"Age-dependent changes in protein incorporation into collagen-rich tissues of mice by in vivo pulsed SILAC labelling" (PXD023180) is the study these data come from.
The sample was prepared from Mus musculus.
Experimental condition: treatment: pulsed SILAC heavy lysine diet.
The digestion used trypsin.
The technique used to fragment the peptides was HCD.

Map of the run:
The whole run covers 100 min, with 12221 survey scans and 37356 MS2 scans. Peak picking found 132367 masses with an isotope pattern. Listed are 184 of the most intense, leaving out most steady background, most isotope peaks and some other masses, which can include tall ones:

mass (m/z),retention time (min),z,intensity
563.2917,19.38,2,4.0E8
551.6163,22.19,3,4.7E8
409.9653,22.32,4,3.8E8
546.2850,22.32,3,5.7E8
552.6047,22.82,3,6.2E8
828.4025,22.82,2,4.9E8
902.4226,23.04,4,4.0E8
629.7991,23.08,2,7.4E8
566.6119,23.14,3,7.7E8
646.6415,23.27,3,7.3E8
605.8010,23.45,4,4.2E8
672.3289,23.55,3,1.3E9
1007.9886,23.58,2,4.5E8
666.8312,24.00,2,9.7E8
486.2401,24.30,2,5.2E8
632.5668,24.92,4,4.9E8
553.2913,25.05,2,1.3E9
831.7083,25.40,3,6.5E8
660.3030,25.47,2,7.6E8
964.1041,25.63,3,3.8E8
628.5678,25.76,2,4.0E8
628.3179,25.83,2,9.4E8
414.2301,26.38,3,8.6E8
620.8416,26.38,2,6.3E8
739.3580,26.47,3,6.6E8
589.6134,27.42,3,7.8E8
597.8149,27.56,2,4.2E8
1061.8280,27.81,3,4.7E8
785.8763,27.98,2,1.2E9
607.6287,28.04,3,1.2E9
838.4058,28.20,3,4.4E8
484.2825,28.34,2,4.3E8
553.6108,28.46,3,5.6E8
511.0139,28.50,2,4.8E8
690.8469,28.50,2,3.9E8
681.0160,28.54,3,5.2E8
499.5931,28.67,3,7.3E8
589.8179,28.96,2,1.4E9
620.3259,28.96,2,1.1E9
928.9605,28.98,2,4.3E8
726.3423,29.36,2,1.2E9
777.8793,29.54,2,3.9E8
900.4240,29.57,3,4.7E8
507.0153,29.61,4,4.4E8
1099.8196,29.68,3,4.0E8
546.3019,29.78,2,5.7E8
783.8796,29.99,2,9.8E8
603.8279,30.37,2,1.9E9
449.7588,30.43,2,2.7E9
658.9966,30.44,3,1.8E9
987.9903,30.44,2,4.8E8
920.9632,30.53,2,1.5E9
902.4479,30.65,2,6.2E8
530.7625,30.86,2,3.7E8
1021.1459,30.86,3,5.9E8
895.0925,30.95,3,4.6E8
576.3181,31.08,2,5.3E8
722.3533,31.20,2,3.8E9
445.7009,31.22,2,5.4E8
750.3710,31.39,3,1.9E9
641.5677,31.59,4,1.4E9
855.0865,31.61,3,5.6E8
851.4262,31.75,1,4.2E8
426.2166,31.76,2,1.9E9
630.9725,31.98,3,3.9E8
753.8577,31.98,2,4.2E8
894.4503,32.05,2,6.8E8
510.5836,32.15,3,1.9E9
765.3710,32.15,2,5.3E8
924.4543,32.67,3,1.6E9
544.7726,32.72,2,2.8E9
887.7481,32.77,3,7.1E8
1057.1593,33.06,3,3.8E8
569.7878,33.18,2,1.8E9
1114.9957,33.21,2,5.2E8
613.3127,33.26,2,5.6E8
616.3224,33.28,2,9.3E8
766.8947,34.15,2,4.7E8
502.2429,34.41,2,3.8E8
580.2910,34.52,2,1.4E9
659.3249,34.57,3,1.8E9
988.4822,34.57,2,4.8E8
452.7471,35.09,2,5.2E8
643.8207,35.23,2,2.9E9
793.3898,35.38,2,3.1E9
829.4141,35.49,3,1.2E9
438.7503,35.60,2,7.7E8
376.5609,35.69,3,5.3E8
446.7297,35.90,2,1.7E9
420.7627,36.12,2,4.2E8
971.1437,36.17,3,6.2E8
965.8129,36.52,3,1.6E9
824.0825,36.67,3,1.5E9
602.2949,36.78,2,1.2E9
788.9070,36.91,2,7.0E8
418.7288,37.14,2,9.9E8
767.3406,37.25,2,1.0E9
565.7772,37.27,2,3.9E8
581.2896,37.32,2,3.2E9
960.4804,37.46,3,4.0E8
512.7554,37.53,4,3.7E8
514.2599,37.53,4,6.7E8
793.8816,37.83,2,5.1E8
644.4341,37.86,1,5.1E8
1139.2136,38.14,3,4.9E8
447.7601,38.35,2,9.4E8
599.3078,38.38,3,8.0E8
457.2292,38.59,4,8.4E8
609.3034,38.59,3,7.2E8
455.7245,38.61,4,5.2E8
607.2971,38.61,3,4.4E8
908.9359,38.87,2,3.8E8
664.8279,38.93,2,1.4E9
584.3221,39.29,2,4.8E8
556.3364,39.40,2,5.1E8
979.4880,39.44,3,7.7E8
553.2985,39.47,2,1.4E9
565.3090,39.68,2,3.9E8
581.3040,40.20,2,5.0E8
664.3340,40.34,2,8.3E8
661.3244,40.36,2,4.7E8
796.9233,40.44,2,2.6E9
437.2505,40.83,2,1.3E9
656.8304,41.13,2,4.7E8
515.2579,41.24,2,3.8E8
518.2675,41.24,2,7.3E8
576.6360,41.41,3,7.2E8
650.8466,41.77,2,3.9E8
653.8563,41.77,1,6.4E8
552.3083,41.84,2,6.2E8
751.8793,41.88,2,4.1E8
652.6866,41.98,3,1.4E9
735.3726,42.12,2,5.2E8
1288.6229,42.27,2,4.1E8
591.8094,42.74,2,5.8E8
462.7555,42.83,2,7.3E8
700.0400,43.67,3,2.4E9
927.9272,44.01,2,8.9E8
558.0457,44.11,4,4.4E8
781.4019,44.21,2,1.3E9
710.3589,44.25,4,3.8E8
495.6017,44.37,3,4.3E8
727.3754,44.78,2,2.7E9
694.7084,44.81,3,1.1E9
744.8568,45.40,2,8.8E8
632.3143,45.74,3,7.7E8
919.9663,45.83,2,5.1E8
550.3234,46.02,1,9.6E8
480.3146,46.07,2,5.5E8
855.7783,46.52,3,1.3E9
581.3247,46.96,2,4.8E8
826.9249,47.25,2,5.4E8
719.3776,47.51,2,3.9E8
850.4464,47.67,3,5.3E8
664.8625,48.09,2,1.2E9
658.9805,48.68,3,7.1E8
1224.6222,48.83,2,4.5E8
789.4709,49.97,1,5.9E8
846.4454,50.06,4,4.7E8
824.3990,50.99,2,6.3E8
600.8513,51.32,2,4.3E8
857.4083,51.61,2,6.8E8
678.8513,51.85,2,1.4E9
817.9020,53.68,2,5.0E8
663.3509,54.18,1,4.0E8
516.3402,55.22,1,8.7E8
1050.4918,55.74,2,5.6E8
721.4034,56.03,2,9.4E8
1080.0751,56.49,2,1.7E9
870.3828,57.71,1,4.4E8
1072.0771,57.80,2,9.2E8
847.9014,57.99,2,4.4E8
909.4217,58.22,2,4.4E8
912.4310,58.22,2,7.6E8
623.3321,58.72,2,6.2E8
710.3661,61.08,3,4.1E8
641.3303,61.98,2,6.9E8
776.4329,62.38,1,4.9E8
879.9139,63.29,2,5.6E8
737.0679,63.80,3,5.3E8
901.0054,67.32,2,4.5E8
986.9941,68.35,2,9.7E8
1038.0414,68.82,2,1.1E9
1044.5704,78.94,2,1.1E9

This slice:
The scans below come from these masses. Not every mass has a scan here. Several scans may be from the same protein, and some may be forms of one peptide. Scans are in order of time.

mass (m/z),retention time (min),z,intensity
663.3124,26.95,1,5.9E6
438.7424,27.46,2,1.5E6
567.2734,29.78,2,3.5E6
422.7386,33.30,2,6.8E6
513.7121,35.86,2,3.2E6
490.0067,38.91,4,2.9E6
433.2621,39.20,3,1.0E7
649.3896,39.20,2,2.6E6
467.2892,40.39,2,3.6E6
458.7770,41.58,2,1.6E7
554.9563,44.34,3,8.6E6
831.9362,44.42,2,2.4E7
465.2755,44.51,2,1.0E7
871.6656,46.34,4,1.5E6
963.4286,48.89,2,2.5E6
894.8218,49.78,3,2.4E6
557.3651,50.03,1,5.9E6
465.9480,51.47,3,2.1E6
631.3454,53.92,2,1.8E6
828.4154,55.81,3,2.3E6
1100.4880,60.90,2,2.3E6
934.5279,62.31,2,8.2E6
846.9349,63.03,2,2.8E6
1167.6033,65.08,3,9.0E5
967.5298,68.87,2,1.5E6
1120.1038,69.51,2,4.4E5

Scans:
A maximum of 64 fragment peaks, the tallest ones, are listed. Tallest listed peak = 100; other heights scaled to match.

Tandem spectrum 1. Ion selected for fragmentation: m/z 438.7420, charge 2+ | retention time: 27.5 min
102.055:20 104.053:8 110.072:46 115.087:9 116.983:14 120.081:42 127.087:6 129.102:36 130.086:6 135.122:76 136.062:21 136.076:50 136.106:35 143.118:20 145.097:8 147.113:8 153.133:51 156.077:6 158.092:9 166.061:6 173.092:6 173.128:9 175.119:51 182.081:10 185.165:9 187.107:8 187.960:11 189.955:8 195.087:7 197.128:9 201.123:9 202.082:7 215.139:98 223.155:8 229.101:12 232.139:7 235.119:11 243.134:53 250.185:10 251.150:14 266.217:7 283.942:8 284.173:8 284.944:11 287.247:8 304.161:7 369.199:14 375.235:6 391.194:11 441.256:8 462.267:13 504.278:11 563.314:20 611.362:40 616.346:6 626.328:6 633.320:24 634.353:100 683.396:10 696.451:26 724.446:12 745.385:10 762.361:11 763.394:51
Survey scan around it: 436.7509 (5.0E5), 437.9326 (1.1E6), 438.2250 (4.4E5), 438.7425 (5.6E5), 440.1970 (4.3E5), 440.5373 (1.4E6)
Fragment ions:
y1 175.119
y3 375.235
y4 462.267
y5 563.314
y6 634.353
y7 763.394
b2 243.134
y1-NH3 158.092
y6-H2O 616.346
y7-H2O 745.385
a2 215.139
imm. E 102.055
Leading candidate: IEATSSLR, probability 99%

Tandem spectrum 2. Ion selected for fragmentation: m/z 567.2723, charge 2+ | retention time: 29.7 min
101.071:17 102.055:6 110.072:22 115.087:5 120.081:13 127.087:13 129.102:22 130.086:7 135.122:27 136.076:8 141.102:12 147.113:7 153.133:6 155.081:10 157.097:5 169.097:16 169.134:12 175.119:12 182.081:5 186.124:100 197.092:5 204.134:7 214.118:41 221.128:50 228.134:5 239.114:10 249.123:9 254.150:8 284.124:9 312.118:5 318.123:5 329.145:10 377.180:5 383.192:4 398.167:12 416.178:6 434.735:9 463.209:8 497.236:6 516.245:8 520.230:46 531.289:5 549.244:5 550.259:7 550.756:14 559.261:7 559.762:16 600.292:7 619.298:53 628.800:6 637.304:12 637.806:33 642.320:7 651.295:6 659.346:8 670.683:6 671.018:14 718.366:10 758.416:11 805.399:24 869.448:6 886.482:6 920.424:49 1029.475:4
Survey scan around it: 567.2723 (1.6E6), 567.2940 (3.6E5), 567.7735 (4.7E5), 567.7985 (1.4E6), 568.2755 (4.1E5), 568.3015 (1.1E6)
Fragment ions:
y1 175.119
y4 463.209
y5 520.230
y6 619.298
y7 718.366
y8 805.399
y9 920.424
b2 214.118
b3 329.145
b4 416.178
y2-NH3 318.123
b2-NH3 197.092
b3-NH3 312.118
b4-H2O 398.167
b5-H2O 497.236
a2 186.124
int VG-CO 129.102
int VG 157.097
Leading candidate: NVDSVVGGAC(+57.02)R, probability 99%

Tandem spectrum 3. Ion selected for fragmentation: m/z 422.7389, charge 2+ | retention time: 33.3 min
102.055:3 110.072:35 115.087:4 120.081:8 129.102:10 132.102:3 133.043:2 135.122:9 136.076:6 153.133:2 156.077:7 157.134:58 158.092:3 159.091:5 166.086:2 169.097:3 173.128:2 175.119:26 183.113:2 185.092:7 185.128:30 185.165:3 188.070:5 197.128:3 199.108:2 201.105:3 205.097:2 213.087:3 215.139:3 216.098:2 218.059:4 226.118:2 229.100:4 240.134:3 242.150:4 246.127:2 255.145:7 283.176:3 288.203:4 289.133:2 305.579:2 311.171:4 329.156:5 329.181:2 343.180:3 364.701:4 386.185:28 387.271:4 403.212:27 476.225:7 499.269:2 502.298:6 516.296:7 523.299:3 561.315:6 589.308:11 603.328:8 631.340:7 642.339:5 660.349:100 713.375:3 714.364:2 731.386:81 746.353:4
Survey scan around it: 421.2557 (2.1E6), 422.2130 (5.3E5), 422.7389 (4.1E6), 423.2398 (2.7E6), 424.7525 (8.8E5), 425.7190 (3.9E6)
Fragment ions:
y1 175.119
y3 403.212
y4 516.296
y5 603.328
y6 660.349
y7 731.386
b2 185.128
b3 242.150
b4 329.181
y1-NH3 158.092
y2-NH3 289.133
y3-NH3 386.185
y4-NH3 499.269
y6-H2O 642.339
y7-H2O 713.375
y7-NH3 714.364
b4-H2O 311.171
a2 157.134
int PM-CO 201.105
int AGS 216.098
int PM 229.100
Leading candidate: IAGSLPMR, probability 99%

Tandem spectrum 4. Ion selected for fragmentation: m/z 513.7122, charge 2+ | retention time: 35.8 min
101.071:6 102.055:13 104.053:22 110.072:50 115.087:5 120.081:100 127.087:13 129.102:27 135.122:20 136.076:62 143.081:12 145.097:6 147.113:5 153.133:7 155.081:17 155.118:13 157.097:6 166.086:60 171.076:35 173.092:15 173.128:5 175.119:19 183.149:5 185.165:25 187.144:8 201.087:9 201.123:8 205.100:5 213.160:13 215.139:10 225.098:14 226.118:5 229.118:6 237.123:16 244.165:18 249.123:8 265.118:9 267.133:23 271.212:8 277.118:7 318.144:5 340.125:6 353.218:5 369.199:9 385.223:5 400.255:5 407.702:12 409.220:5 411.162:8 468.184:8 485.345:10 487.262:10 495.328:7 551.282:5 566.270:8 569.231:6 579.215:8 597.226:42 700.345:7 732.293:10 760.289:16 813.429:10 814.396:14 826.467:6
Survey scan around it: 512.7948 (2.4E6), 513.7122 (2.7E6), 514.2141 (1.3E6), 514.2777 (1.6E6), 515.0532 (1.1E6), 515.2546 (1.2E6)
Fragment ions:
y1 166.086
y2 267.133
b2 225.098
b3 340.125
b4 411.162
b5 468.184
b6 597.226
b7 760.289
y2-H2O 249.123
b6-H2O 579.215
a6 569.231
a7 732.293
int YT-CO 237.123
int YT 265.118
imm. E 102.055
imm. H 110.072
imm. F 120.081
imm. Y 136.076
Leading candidate: HSDAGEYTF, probability 99%

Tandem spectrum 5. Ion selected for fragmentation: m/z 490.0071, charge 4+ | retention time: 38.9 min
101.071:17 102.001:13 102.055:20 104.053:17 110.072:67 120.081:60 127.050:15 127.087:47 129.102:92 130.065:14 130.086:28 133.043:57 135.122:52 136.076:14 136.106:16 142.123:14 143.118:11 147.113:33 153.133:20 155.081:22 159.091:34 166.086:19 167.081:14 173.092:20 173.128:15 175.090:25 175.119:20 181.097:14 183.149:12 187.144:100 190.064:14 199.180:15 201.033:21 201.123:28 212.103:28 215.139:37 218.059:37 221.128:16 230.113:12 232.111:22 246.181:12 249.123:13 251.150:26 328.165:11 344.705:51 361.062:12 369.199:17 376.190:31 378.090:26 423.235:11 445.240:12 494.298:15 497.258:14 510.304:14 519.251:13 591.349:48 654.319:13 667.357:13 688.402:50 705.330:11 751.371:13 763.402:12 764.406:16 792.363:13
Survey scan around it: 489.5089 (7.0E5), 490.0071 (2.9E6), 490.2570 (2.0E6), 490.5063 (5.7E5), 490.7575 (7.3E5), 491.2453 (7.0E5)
Fragment ions:
y1 147.113
y2 246.181
y4 494.298
y5 591.349
y6 688.402
y6^2 344.705
b2 218.059
b3 378.090
y1-H2O 129.102
y1-NH3 130.086
a1 133.043
a2 190.064
int ATHL 423.235
imm. E 102.055
imm. H 110.072
imm. F 120.081
Leading candidate: C(+57.02)GC(+57.02)VATHLLKEPPTFVK, probability 90%

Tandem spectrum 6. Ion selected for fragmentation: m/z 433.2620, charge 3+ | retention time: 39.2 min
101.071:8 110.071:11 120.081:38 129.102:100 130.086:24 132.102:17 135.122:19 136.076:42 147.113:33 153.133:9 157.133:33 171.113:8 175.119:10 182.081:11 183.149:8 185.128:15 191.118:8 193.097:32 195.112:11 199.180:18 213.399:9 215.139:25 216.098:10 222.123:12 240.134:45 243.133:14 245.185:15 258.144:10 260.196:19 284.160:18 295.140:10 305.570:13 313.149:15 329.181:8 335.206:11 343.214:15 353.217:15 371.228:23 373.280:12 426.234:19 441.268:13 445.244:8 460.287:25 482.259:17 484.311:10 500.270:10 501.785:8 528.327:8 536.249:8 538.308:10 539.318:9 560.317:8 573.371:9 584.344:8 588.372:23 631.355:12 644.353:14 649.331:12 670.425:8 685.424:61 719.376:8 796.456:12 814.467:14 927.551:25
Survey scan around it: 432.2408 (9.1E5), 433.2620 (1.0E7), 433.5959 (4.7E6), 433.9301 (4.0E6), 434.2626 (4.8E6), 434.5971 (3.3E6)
Fragment ions:
y1 147.113
y2 260.196
y3 373.280
y5 588.372
y6 685.424
y6^2 343.214
y7 814.467
y8 927.551
y9^2 528.327
b2 243.133
b3 371.228
b4 484.311
y1-H2O 129.102
y1-NH3 130.086
y7-H2O 796.456
b3-H2O 353.217
a2 215.139
int PSQ-H2O 295.140
int PSQ 313.149
int SQL 329.181
int PSQL 426.234
int EKLE 500.270
int PSQLL 539.318
imm. Q 101.071
Leading candidate: IEKLEPSQLLK, probability 99%

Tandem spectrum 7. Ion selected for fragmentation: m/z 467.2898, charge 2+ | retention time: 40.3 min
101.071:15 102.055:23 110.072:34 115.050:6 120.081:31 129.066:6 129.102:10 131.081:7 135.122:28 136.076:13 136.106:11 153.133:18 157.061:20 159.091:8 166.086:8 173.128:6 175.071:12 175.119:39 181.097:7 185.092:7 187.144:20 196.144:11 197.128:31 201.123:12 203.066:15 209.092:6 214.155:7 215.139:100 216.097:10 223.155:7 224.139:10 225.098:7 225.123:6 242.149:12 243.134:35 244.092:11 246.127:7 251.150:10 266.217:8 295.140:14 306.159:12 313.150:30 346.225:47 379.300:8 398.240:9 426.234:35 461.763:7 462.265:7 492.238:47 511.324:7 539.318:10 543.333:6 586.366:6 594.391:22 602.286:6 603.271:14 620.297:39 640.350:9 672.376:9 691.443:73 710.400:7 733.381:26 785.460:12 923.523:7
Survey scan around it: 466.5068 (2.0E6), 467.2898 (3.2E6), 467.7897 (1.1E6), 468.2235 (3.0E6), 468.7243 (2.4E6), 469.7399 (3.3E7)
Fragment ions:
y1 153.133
y2 266.217
y3 379.300
y5 594.391
y6 691.443
y6^2 346.225
b2 243.134
y1-H2O 135.122
y1-NH3 136.106
b2-H2O 225.123
a2 215.139
int PSQ-H2O 295.140
int PSQ 313.150
int PSQL 426.234
int PSQLL 539.318
imm. Q 101.071
imm. E 102.055
Leading candidate: LEPSQLLK(+6.02), probability 99%

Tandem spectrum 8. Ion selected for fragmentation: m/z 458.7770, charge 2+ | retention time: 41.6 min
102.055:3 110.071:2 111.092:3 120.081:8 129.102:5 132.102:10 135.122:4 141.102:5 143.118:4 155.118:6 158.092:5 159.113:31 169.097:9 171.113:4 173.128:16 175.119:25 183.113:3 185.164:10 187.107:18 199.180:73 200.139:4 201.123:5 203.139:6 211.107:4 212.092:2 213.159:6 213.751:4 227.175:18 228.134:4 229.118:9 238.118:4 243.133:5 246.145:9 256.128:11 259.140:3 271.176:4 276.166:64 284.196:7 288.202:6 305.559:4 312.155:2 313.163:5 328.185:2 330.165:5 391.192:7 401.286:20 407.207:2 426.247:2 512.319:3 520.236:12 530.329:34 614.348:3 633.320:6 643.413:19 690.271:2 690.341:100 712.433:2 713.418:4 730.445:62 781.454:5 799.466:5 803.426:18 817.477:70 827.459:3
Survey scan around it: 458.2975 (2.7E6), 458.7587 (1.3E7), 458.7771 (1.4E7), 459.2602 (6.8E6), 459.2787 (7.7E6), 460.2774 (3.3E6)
Fragment ions:
y1 175.119
y2 288.202
y3 401.286
y4 530.329
y5 643.413
y6 730.445
y7 817.477
b2 187.107
y1-NH3 158.092
y2-NH3 271.176
y4-H2O 512.319
y6-H2O 712.433
y6-NH3 713.418
y7-H2O 799.466
b2-H2O 169.097
b3-H2O 256.128
a2 159.113
a3 246.145
int SL-CO 173.128
int SL-H2O 183.113
int IL-CO 199.180
int SL 201.123
int IL 227.175
int LE 243.133
int SLE-H2O 312.155
int SLE 330.165
imm. E 102.055
Leading candidate: VSSLEILR, probability 99%

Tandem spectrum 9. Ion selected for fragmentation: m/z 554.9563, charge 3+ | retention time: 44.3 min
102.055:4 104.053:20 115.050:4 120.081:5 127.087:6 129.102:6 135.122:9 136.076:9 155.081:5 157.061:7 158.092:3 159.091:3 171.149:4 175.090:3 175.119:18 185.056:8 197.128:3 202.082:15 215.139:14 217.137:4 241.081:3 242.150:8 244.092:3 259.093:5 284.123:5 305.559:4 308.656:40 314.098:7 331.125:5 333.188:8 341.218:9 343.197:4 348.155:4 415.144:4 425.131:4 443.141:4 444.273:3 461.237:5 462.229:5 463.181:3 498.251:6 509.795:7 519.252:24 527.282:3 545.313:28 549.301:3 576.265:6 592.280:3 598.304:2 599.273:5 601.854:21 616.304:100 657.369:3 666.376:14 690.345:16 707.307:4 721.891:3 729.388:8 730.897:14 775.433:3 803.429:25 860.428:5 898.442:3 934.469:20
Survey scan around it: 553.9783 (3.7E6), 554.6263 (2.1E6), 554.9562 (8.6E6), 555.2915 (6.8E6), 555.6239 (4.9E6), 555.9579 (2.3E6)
Fragment ions:
y1 175.119
y3 333.188
y4 462.229
y5 519.252
y6 616.304
y6^2 308.656
y7 729.388
y8 860.428
b3 343.197
b5 527.282
b6 690.345
b7 803.429
b8 934.469
y1-NH3 158.092
y6-NH3 599.273
a7 775.433
int PG-CO 127.087
int PG 155.081
int PGE 284.123
int PSY 348.155
int PSYL 461.237
int DPSY 463.181
int PSYLM 592.280
imm. E 102.055
imm. M 104.053
imm. Y 136.076
Leading candidate: KVDPSYLMLPGESAR, probability 99%

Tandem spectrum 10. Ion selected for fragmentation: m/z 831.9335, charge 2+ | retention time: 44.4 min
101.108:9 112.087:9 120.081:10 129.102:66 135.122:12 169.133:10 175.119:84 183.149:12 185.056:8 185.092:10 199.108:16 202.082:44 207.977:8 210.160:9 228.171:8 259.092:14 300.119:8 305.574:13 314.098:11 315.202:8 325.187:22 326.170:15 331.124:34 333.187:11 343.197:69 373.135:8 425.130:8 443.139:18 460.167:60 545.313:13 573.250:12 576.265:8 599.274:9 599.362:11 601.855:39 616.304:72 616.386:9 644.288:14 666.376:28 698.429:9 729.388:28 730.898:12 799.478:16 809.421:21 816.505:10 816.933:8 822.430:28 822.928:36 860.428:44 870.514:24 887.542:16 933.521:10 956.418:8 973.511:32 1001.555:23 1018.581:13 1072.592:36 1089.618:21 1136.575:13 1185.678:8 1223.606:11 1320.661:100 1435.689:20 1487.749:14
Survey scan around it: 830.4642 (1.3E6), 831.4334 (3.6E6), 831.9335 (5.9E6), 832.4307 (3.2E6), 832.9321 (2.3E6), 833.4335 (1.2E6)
The same neutral mass as scan 9, in a different charge state and at about the same time. Shared peaks include that scan's b3, y1, y3, y6, y7 and y8.
Fragment ions:
y1 175.119
y3 333.187
y6 616.304
y7 729.388
y8 860.428
y9 973.511
y10 1136.575
y11 1223.606
y12 1320.661
y13 1435.689
b2 228.171
b3 343.197
y6-NH3 599.274
b2-H2O 210.160
b3-H2O 325.187
b3-NH3 326.170
a1 101.108
a3 315.202
p-H2O^2 822.928
int PS 185.092
int DPS 300.119
imm. R-NH3 112.087
Leading candidate: KVDPSYLMLPGESAR, probability 99%

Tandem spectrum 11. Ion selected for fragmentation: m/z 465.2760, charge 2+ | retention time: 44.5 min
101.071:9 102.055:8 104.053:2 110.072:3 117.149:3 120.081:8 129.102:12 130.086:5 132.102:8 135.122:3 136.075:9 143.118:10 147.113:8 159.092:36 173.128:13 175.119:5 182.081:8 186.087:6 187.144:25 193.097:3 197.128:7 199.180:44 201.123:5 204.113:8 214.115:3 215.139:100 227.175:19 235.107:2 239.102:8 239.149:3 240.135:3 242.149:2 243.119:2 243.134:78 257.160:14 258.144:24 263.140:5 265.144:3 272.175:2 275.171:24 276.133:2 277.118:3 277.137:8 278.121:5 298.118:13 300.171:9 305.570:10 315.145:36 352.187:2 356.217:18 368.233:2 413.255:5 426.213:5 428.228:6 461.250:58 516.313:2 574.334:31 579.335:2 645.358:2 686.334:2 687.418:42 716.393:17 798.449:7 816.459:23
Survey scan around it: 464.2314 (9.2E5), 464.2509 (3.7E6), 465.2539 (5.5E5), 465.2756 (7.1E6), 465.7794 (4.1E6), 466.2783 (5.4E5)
Fragment ions:
y1 147.113
y2 275.171
y3 461.250
y4 574.334
y5 687.418
y6 816.459
b2 243.134
b3 356.217
y1-H2O 129.102
y1-NH3 130.086
y2-H2O 257.160
y2-NH3 258.144
y6-H2O 798.449
a2 215.139
int II-CO 199.180
int II 227.175
int IW-CO 272.175
int IW 300.171
int WQ 315.145
int IIW 413.255
int IWQ 428.228
imm. Q 101.071
imm. E 102.055
imm. W 159.092
Leading candidate: IEIIWQK, probability 99%

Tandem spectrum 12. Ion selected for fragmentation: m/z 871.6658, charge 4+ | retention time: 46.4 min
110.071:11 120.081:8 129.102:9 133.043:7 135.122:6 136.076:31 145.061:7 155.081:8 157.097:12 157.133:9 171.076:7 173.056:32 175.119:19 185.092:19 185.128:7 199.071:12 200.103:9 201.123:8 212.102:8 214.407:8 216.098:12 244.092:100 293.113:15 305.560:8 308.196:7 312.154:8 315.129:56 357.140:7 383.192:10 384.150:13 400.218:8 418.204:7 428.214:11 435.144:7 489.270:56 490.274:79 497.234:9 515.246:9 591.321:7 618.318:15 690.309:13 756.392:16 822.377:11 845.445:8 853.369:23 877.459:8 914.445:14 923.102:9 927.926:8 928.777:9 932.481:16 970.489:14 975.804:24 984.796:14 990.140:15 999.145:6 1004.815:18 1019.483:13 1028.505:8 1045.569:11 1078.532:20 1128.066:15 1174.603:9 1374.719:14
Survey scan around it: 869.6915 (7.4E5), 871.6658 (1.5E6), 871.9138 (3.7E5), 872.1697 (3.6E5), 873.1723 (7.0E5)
Fragment ions:
y1 175.119
y3 418.204
y5 618.318
y7 845.445
y8 932.481
y9 1045.569
y10 1174.603
y12 1374.719
y13^2 756.392
y15^2 877.459
y17^2 970.489
y19^2 1078.532
y20^2 1128.066
b2 173.056
b3 244.092
b4 315.129
b5 428.214
b6 515.246
b6-H2O 497.234
a2 145.061
a3 216.098
a5 400.218
int SP-CO 157.097
int AL-CO 157.133
int SP 185.092
int AL 185.128
int GAA 200.103
int LS 201.123
imm. H 110.071
imm. C(cam) 133.043
Leading candidate: DGAALSPSPDC(+57.02)RVTDADNKHSLELSNLTVQDR via the M+2 peak, probability 85%

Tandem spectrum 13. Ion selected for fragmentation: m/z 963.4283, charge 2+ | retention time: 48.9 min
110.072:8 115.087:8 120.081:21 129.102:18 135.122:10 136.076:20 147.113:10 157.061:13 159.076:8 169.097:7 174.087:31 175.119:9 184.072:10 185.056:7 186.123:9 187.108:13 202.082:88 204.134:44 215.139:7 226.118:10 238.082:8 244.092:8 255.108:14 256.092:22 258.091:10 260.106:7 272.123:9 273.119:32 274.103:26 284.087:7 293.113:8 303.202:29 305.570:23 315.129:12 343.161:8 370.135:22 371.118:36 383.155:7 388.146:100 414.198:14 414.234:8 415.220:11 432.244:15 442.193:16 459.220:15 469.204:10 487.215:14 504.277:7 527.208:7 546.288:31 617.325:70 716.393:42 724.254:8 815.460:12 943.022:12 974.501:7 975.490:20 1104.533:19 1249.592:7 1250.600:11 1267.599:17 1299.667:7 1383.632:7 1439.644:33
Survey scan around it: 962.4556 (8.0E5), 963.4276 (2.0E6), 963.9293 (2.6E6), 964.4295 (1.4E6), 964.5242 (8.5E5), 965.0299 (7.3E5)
Fragment ions:
y1 147.113
y2 204.134
y3 303.202
y4 432.244
y5 546.288
y6 617.325
y7 716.393
y8 815.460
y9 975.490
y10 1104.533
y11 1267.599
y13 1439.644
b2 202.082
b3 273.119
b4 388.146
b5 487.215
y1-H2O 129.102
y2-H2O 186.123
y2-NH3 187.108
y4-H2O 414.234
y4-NH3 415.220
y11-H2O 1249.592
b2-H2O 184.072
b2-NH3 185.056
b3-H2O 255.108
b3-NH3 256.092
b4-H2O 370.135
b4-NH3 371.118
b5-H2O 469.204
b6-NH3 527.208
a2 174.087
a5 459.220
int SA 159.076
int NE 244.092
int C(+57.02)V 260.106
int DVG 272.123
int SAD 274.103
int YE 293.113
int ANE 315.129
int NEV 343.161
int VANE 414.198
imm. Y 136.076
Leading candidate: NSADVGDYEC(+57.02)VVANEVGK, probability 99%

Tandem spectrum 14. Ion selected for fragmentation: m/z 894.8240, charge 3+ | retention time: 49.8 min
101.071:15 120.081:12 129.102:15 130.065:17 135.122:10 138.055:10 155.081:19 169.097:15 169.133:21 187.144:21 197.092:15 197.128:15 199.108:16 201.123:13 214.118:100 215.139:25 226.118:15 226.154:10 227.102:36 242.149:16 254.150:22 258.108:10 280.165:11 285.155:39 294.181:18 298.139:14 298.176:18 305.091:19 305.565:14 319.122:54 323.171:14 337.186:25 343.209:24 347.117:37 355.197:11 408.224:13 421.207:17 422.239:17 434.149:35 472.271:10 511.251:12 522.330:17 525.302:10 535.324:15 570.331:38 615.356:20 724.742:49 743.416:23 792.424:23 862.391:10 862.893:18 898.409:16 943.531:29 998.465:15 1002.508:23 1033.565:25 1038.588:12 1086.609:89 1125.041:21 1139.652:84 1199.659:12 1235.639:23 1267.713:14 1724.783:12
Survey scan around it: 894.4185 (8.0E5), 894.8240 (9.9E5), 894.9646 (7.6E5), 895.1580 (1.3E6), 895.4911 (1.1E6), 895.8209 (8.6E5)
Fragment ions:
y3 343.209
y6 615.356
y7 743.416
y9 943.531
y9^2 472.271
y11 1139.652
y11^2 570.331
y12 1267.713
y20^2 1086.609
y22^2 1199.659
b2 214.118
b3 285.155
b5 511.251
b2-NH3 197.092
int PVT-H2O 280.165
int APE 298.139
int PVT 298.176
int PPQ 323.171
int PEPP 421.207
int PPQV 422.239
int PVTVQ 525.302
int PPQVL 535.324
imm. Q 101.071
Leading candidate: VNAPEPPQVLQELQPVTVQSGKPAR, probability 90%

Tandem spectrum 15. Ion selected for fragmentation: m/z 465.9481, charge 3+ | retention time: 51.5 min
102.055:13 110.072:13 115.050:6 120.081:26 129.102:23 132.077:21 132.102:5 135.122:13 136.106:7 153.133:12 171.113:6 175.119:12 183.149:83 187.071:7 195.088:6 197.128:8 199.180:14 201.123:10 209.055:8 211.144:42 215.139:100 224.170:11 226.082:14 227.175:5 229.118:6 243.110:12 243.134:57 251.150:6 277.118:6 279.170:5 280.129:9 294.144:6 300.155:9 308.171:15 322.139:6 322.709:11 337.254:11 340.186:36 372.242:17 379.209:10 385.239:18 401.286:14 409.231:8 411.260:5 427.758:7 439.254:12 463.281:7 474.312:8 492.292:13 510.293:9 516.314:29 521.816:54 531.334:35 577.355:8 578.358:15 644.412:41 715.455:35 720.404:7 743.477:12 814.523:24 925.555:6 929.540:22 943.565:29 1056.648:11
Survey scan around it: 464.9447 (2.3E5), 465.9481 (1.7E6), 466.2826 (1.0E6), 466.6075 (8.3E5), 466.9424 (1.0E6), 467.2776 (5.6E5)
Fragment ions:
y1 153.133
y2 224.170
y3 337.254
y4 474.312
y5 531.334
y6 644.412
y6^2 322.709
y7 715.455
y8 814.523
y9 943.565
y10 1056.648
y11^2 577.355
y11^3 385.239
b2 243.134
b3 340.186
y1-H2O 135.122
y1-NH3 136.106
y9-H2O 925.555
y9-H2O^2 463.281
a2 215.139
int VA 171.113
int PL-CO 183.149
int GH 195.088
int EV-CO 201.123
int PL 211.144
int EV 229.118
int HL 251.150
int EVA 300.155
int LGH 308.171
int ALGH 379.209
int PLEV 439.254
int PLEVA 510.293
imm. E 102.055
imm. H 110.072
Leading candidate: IEPLEVALGHLAK(+6.02), probability 99%

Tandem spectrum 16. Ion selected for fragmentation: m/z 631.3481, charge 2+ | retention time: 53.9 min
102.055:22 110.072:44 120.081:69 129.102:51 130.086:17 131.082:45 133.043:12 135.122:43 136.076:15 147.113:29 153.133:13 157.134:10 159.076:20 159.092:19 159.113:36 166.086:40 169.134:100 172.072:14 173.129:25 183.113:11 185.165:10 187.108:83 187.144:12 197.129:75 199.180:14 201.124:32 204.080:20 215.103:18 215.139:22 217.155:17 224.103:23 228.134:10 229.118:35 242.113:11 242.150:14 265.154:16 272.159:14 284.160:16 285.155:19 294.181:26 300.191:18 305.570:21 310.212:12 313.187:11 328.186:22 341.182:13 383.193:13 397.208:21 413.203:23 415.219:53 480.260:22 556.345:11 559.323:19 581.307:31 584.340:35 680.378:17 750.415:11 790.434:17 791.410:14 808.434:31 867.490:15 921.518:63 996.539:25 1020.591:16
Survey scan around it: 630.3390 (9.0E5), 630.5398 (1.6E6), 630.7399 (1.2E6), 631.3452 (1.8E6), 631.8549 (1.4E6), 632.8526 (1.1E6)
Fragment ions:
y1 147.113
y2 294.181
y3 480.260
y4 581.307
y5 680.378
y6 808.434
y7 921.518
y8 1020.591
y9^2 559.323
b3 242.113
b4 341.182
y1-H2O 129.102
y1-NH3 130.086
y6-NH3 791.410
b3-H2O 224.103
a4 313.187
int SPV 284.160
int PVI 310.212
imm. F 120.081
imm. W 159.092
Leading candidate: GSPVIQVTWFK, probability 99%

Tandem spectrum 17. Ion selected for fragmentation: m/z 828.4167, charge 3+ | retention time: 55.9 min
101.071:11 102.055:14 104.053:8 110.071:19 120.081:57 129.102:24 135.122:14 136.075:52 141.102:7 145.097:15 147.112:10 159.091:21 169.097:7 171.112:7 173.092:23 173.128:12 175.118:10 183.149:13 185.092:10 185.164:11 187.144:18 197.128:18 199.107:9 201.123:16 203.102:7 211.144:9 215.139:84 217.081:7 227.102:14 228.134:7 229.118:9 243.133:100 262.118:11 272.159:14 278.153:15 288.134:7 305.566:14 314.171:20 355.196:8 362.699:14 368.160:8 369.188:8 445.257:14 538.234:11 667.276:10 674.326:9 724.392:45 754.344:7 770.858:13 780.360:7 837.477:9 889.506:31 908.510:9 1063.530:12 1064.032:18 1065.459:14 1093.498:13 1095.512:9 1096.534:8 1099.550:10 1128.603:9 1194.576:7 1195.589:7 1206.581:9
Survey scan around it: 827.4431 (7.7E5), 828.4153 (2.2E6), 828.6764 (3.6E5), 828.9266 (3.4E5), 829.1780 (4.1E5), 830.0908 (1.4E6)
Fragment ions:
y1 147.112
y2 278.153
y4 538.234
y5 667.276
y6 780.360
y9 1093.498
y10 1206.581
b2 243.133
b3 314.171
y1-H2O 129.102
a2 215.139
imm. Q 101.071
imm. E 102.055
imm. M 104.053
imm. H 110.071
Leading candidate: LEAPESILHERIGQQIEMEMK via the M+2 peak, probability 80%

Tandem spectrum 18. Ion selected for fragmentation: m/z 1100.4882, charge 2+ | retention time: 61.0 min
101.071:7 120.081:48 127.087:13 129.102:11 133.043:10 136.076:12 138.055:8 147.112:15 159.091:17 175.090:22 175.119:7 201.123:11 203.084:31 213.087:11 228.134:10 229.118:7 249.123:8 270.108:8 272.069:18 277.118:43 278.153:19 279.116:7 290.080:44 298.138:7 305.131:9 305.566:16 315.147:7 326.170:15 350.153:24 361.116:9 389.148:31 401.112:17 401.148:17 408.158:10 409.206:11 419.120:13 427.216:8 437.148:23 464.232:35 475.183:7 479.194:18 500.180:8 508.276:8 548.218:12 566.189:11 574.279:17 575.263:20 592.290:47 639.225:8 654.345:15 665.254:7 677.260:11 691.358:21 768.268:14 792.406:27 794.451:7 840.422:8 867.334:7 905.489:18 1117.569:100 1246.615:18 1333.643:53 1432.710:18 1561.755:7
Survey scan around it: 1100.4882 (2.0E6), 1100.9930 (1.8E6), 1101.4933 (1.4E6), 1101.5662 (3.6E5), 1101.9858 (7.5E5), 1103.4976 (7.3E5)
Fragment ions:
y1 147.112
y2 278.153
y3 464.232
y4 592.290
y5 691.358
y6 792.406
y7 905.489
y9 1117.569
y10 1246.615
y11 1333.643
y12 1432.710
y13 1561.755
b2 203.084
b3 350.153
b4 479.194
b5 639.225
b6 768.268
b7 867.334
y1-H2O 129.102
y4-H2O 574.279
y4-NH3 575.263
a2 175.090
int TV 201.123
int PD 213.087
int VQ 228.134
int EV 229.118
int FE-CO 249.123
int EC(+57.02)-H2O 272.069
int FE 277.118
int MF 279.116
int EC(+57.02) 290.080
int QW 315.147
int PDI 326.170
int C(+57.02)EV 389.148
int EC(+57.02)E-H2O 401.112
int MFE 408.158
int EC(+57.02)E 419.120
int PDIT 427.216
int FEC(+57.02) 437.148
int FEC(+57.02)E 566.189
int PDITVQ 654.345
imm. Q 101.071
imm. F 120.081
imm. C(cam) 133.043
imm. W 159.091
Leading candidate: AMFEC(+57.02)EVSEPDITVQWMK, probability 99%

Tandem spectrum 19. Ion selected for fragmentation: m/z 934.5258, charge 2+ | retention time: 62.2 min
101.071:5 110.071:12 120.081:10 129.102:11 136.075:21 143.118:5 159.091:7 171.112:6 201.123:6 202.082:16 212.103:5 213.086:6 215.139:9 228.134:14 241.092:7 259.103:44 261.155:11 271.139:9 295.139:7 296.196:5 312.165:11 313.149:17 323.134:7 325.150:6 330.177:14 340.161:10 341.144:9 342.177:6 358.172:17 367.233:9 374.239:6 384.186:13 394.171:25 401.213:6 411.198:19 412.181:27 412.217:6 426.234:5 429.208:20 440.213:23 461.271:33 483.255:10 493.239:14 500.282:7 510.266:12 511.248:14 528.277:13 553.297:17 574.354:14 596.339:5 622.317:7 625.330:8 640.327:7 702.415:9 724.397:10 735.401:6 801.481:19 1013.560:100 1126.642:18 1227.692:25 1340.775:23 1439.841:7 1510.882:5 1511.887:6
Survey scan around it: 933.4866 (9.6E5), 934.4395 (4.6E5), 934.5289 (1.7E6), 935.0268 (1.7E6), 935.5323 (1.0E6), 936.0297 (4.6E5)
Fragment ions:
y3 261.155
y4 374.239
y5 461.271
y6 574.354
y7 702.415
y8 801.481
y10 1013.560
y11 1126.642
y12 1227.692
y13 1340.775
y14 1439.841
y15 1510.882
b2 202.082
b3 259.103
b4 358.172
b5 429.208
b6 528.277
y1-H2O 129.102
b3-H2O 241.092
b4-H2O 340.161
b4-NH3 341.144
b5-H2O 411.198
b5-NH3 412.181
b6-H2O 510.266
b6-NH3 511.248
b8-H2O 724.397
a4 330.177
a5 401.213
a6 500.282
int VA-CO 143.118
int VA 171.112
int IS 201.123
int PD 213.086
int LT 215.139
int VQ 228.134
int NGV 271.139
int NGVA 342.177
int PDVQ 440.213
int PDVQI 553.297
int PDVQIS 640.327
imm. Q 101.071
y15+i 1511.887
Leading candidate: SNGVAVLTIPDVQISLGGK, probability 99%

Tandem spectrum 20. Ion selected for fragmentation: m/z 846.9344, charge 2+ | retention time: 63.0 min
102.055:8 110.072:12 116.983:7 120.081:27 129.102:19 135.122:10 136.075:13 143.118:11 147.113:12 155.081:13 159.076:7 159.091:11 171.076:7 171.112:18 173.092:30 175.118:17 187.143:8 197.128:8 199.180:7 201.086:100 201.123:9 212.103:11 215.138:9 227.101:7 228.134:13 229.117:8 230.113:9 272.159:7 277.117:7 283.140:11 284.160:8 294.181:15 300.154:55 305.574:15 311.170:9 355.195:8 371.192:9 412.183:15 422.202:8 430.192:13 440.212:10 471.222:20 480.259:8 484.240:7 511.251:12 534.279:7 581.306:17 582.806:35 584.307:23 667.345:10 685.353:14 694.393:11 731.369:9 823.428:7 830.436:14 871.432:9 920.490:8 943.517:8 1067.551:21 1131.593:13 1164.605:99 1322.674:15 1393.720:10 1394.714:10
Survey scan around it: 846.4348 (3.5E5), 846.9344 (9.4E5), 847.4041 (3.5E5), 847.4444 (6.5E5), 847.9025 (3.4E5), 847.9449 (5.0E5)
Fragment ions:
y1 147.113
y2 294.181
y3 480.259
y4 581.306
y5 694.393
y6 823.428
y8 1067.551
y8^2 534.279
y9 1164.605
y9^2 582.806
y11 1322.674
y12 1393.720
b2 201.086
b3 300.154
b4 371.192
y1-H2O 129.102
b6-H2O 511.251
a2 173.092
a3 272.159
int VA-CO 143.118
int GT 159.076
int VA 171.112
int IT-CO 187.143
int IT-H2O 197.128
int EV-CO 201.123
int AGT-H2O 212.103
int IT 215.138
int VAG 228.134
int EV 229.117
int AGT 230.113
int FE 277.117
int PPFE 471.222
int PPFEI 584.307
int PPFEIT 685.353
imm. E 102.055
imm. F 120.081
imm. W 159.091
y12+i 1394.714
Leading candidate: AEVAGTPPFEITWFK, probability 99%

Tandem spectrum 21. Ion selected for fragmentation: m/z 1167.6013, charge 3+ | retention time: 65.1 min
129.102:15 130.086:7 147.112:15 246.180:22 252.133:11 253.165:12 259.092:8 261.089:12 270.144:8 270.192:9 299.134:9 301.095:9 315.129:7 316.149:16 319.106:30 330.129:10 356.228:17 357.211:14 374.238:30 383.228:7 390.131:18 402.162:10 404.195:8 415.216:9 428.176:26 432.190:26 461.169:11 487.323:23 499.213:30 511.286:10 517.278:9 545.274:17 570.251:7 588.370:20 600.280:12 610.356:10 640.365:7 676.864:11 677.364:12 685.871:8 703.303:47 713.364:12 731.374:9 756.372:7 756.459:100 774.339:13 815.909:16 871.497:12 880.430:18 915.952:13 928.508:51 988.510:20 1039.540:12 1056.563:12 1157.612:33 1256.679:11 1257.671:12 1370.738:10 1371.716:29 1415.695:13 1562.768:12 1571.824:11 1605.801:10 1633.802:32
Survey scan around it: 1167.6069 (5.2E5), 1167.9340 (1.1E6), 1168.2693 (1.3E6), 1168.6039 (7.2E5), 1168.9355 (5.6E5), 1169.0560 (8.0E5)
Fragment ions:
y1 147.112
y2 246.180
y3 374.238
y4 487.323
y5 588.370
y7 756.459
y9 928.508
y10 1056.563
y11 1157.612
y12 1256.679
y13 1371.716
y15 1571.824
b3 319.106
b4 432.190
b5 545.274
b7 731.374
b9 988.510
b13 1370.738
b13^2 685.871
b15^2 815.909
b16^2 880.430
b17^2 915.952
y1-H2O 129.102
y1-NH3 130.086
y3-H2O 356.228
y3-NH3 357.211
y10-NH3 1039.540
b3-H2O 301.095
b7-H2O 713.364
b13-H2O^2 676.864
a4 404.195
a5 517.278
int PAT-H2O 252.133
int EE 259.092
int ME 261.089
int PAT 270.144
int SID 316.149
int EEA 330.129
int PATI 383.228
int MEE 390.131
int TQGD 402.162
int VSID 415.216
int MEEA 461.169
int PATLQ 511.286
int PATLQV 610.356
b13-H2O^2+i 677.364
Leading candidate: C(+57.02)SALLSVKEPATIMEEAVSIDVTQGDPATLQVK, probability 99%

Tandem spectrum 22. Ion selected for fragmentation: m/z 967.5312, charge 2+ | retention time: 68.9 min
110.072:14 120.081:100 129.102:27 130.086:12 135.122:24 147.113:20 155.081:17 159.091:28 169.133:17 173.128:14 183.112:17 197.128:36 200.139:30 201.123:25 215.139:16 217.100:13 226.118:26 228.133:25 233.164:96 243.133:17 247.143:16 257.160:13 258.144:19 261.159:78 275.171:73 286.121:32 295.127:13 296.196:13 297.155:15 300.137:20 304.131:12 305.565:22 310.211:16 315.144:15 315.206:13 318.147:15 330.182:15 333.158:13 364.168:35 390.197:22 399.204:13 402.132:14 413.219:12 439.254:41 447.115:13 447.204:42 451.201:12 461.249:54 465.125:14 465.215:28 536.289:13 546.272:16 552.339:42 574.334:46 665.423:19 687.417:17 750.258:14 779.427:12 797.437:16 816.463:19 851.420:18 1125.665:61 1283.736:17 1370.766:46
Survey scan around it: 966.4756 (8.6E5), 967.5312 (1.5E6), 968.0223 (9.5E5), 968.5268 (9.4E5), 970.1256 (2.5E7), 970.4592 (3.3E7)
Against scan 11, this peptide measures about 1004.51 Da heavier. The peaks in common include scan 11's y1, y2, y3, y4, y5 and y6.
Fragment ions:
y1 147.113
y2 275.171
y3 461.249
y4 574.334
y5 687.417
y6 816.463
y9 1125.665
y11 1283.736
y12 1370.766
b2 261.159
b3 364.168
b4 465.215
y1-H2O 129.102
y1-NH3 130.086
y2-H2O 257.160
y2-NH3 258.144
b4-H2O 447.204
b5-H2O 546.272
a2 233.164
int PV-CO 169.133
int TV-CO 173.128
int TV-H2O 183.112
int PV 197.128
int TV 201.123
int IE-CO 215.139
int LC 217.100
int IE 243.133
int CTV-H2O 286.121
int LCT-H2O 300.137
int CTV 304.131
int PVI 310.211
int WQ 315.144
int LCT 318.147
int PVIE 439.254
int PVIEI 552.339
int PVIEII 665.423
imm. F 120.081
imm. W 159.091
Leading candidate: FLCTVSGTPVIEIIWQK, probability 99%

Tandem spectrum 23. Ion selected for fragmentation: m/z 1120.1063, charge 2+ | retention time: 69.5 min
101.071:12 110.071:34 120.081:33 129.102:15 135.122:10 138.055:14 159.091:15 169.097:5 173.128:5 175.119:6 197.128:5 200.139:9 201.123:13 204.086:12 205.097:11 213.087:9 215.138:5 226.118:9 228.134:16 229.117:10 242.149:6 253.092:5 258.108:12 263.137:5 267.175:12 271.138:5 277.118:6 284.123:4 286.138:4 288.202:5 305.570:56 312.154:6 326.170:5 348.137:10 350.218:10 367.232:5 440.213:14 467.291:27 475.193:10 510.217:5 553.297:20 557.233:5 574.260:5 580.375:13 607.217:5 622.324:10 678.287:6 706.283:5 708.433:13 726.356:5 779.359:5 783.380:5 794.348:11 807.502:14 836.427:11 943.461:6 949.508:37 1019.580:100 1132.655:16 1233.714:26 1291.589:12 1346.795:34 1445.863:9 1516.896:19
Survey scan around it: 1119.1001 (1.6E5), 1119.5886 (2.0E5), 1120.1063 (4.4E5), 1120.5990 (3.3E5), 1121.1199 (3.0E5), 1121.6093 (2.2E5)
Fragment ions:
y3 267.175
y5 467.291
y6 580.375
y7 708.433
y8 807.502
y10 1019.580
y11 1132.655
y12 1233.714
y13 1346.795
y14 1445.863
y15 1516.896
b8 794.348
y1-H2O 135.122
b3-H2O 348.137
b6-NH3 607.217
b7-NH3 706.283
int IS-CO 173.128
int LT-H2O 197.128
int VQ-CO 200.139
int IS 201.123
int PD 213.087
int LT 215.138
int VQ 228.134
int QI 242.149
int NGV 271.138
int PDV 312.154
int IPD 326.170
int PDVQ 440.213
int PDVQI 553.297
imm. Q 101.071
imm. F 120.081
Leading candidate: MSFSNGVAVLTIPDVQISLGGK(+6.02), probability 99%

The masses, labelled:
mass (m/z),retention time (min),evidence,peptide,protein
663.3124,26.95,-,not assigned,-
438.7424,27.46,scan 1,IEATSSLR,Ttn
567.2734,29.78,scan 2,NVDSVVGGAC(+57.02)R,Ttn
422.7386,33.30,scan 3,IAGSLPMR,Ttn
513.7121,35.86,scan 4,HSDAGEYTF,Ttn
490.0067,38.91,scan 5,C(+57.02)GC(+57.02)VATHLLKEPPTFVK,Ttn
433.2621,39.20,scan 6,IEKLEPSQLLK,Ttn
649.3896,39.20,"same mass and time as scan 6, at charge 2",IEKLEPSQLLK,Ttn
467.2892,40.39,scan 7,LEPSQLLK(+6.02),Ttn
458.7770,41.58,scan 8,VSSLEILR,Ttn
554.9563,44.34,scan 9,KVDPSYLMLPGESAR,Ttn
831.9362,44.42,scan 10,KVDPSYLMLPGESAR,Ttn
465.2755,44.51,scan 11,IEIIWQK,Ttn
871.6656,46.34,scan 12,DGAALSPSPDC(+57.02)RVTDADNKHSLELSNLTVQDR via the M+2 peak,Ttn
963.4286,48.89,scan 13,NSADVGDYEC(+57.02)VVANEVGK,Ttn
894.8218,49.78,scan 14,VNAPEPPQVLQELQPVTVQSGKPAR,Ttn
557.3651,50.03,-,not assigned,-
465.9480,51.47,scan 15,IEPLEVALGHLAK(+6.02),Ttn
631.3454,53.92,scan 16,GSPVIQVTWFK,Ttn
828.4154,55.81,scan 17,LEAPESILHERIGQQIEMEMK via the M+2 peak (uncertain),"Ttn, if the peptide is right"
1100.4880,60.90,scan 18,AMFEC(+57.02)EVSEPDITVQWMK,Ttn
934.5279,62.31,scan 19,SNGVAVLTIPDVQISLGGK,Ttn
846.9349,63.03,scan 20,AEVAGTPPFEITWFK,Ttn
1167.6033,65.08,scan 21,C(+57.02)SALLSVKEPATIMEEAVSIDVTQGDPATLQVK,Ttn
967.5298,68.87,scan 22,FLCTVSGTPVIEIIWQK,Ttn
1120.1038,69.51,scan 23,MSFSNGVAVLTIPDVQISLGGK(+6.02),Ttn

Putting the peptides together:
- Scans 1, 2, 3, 4, 5, 6, 7, 8, 9, 10, 11, 12, 13, 14, 15, 16, 18, 19, 20, 21, 22 and 23: 21 peptides of Titin (Ttn, A2ASS6). These scans cover residues 3081-3098, 3218-3226, 3239-3263, 4350-4362, 4398-4405, 4458-4506, 4630-4644, 4651-4661, 4782-4816, 4860-4881, 5009-5019, 5024-5031, 5190-5200, 5302-5316, 5380-5387 and 5457-5489 of its 35213 residues. Scan 17 may belong here too.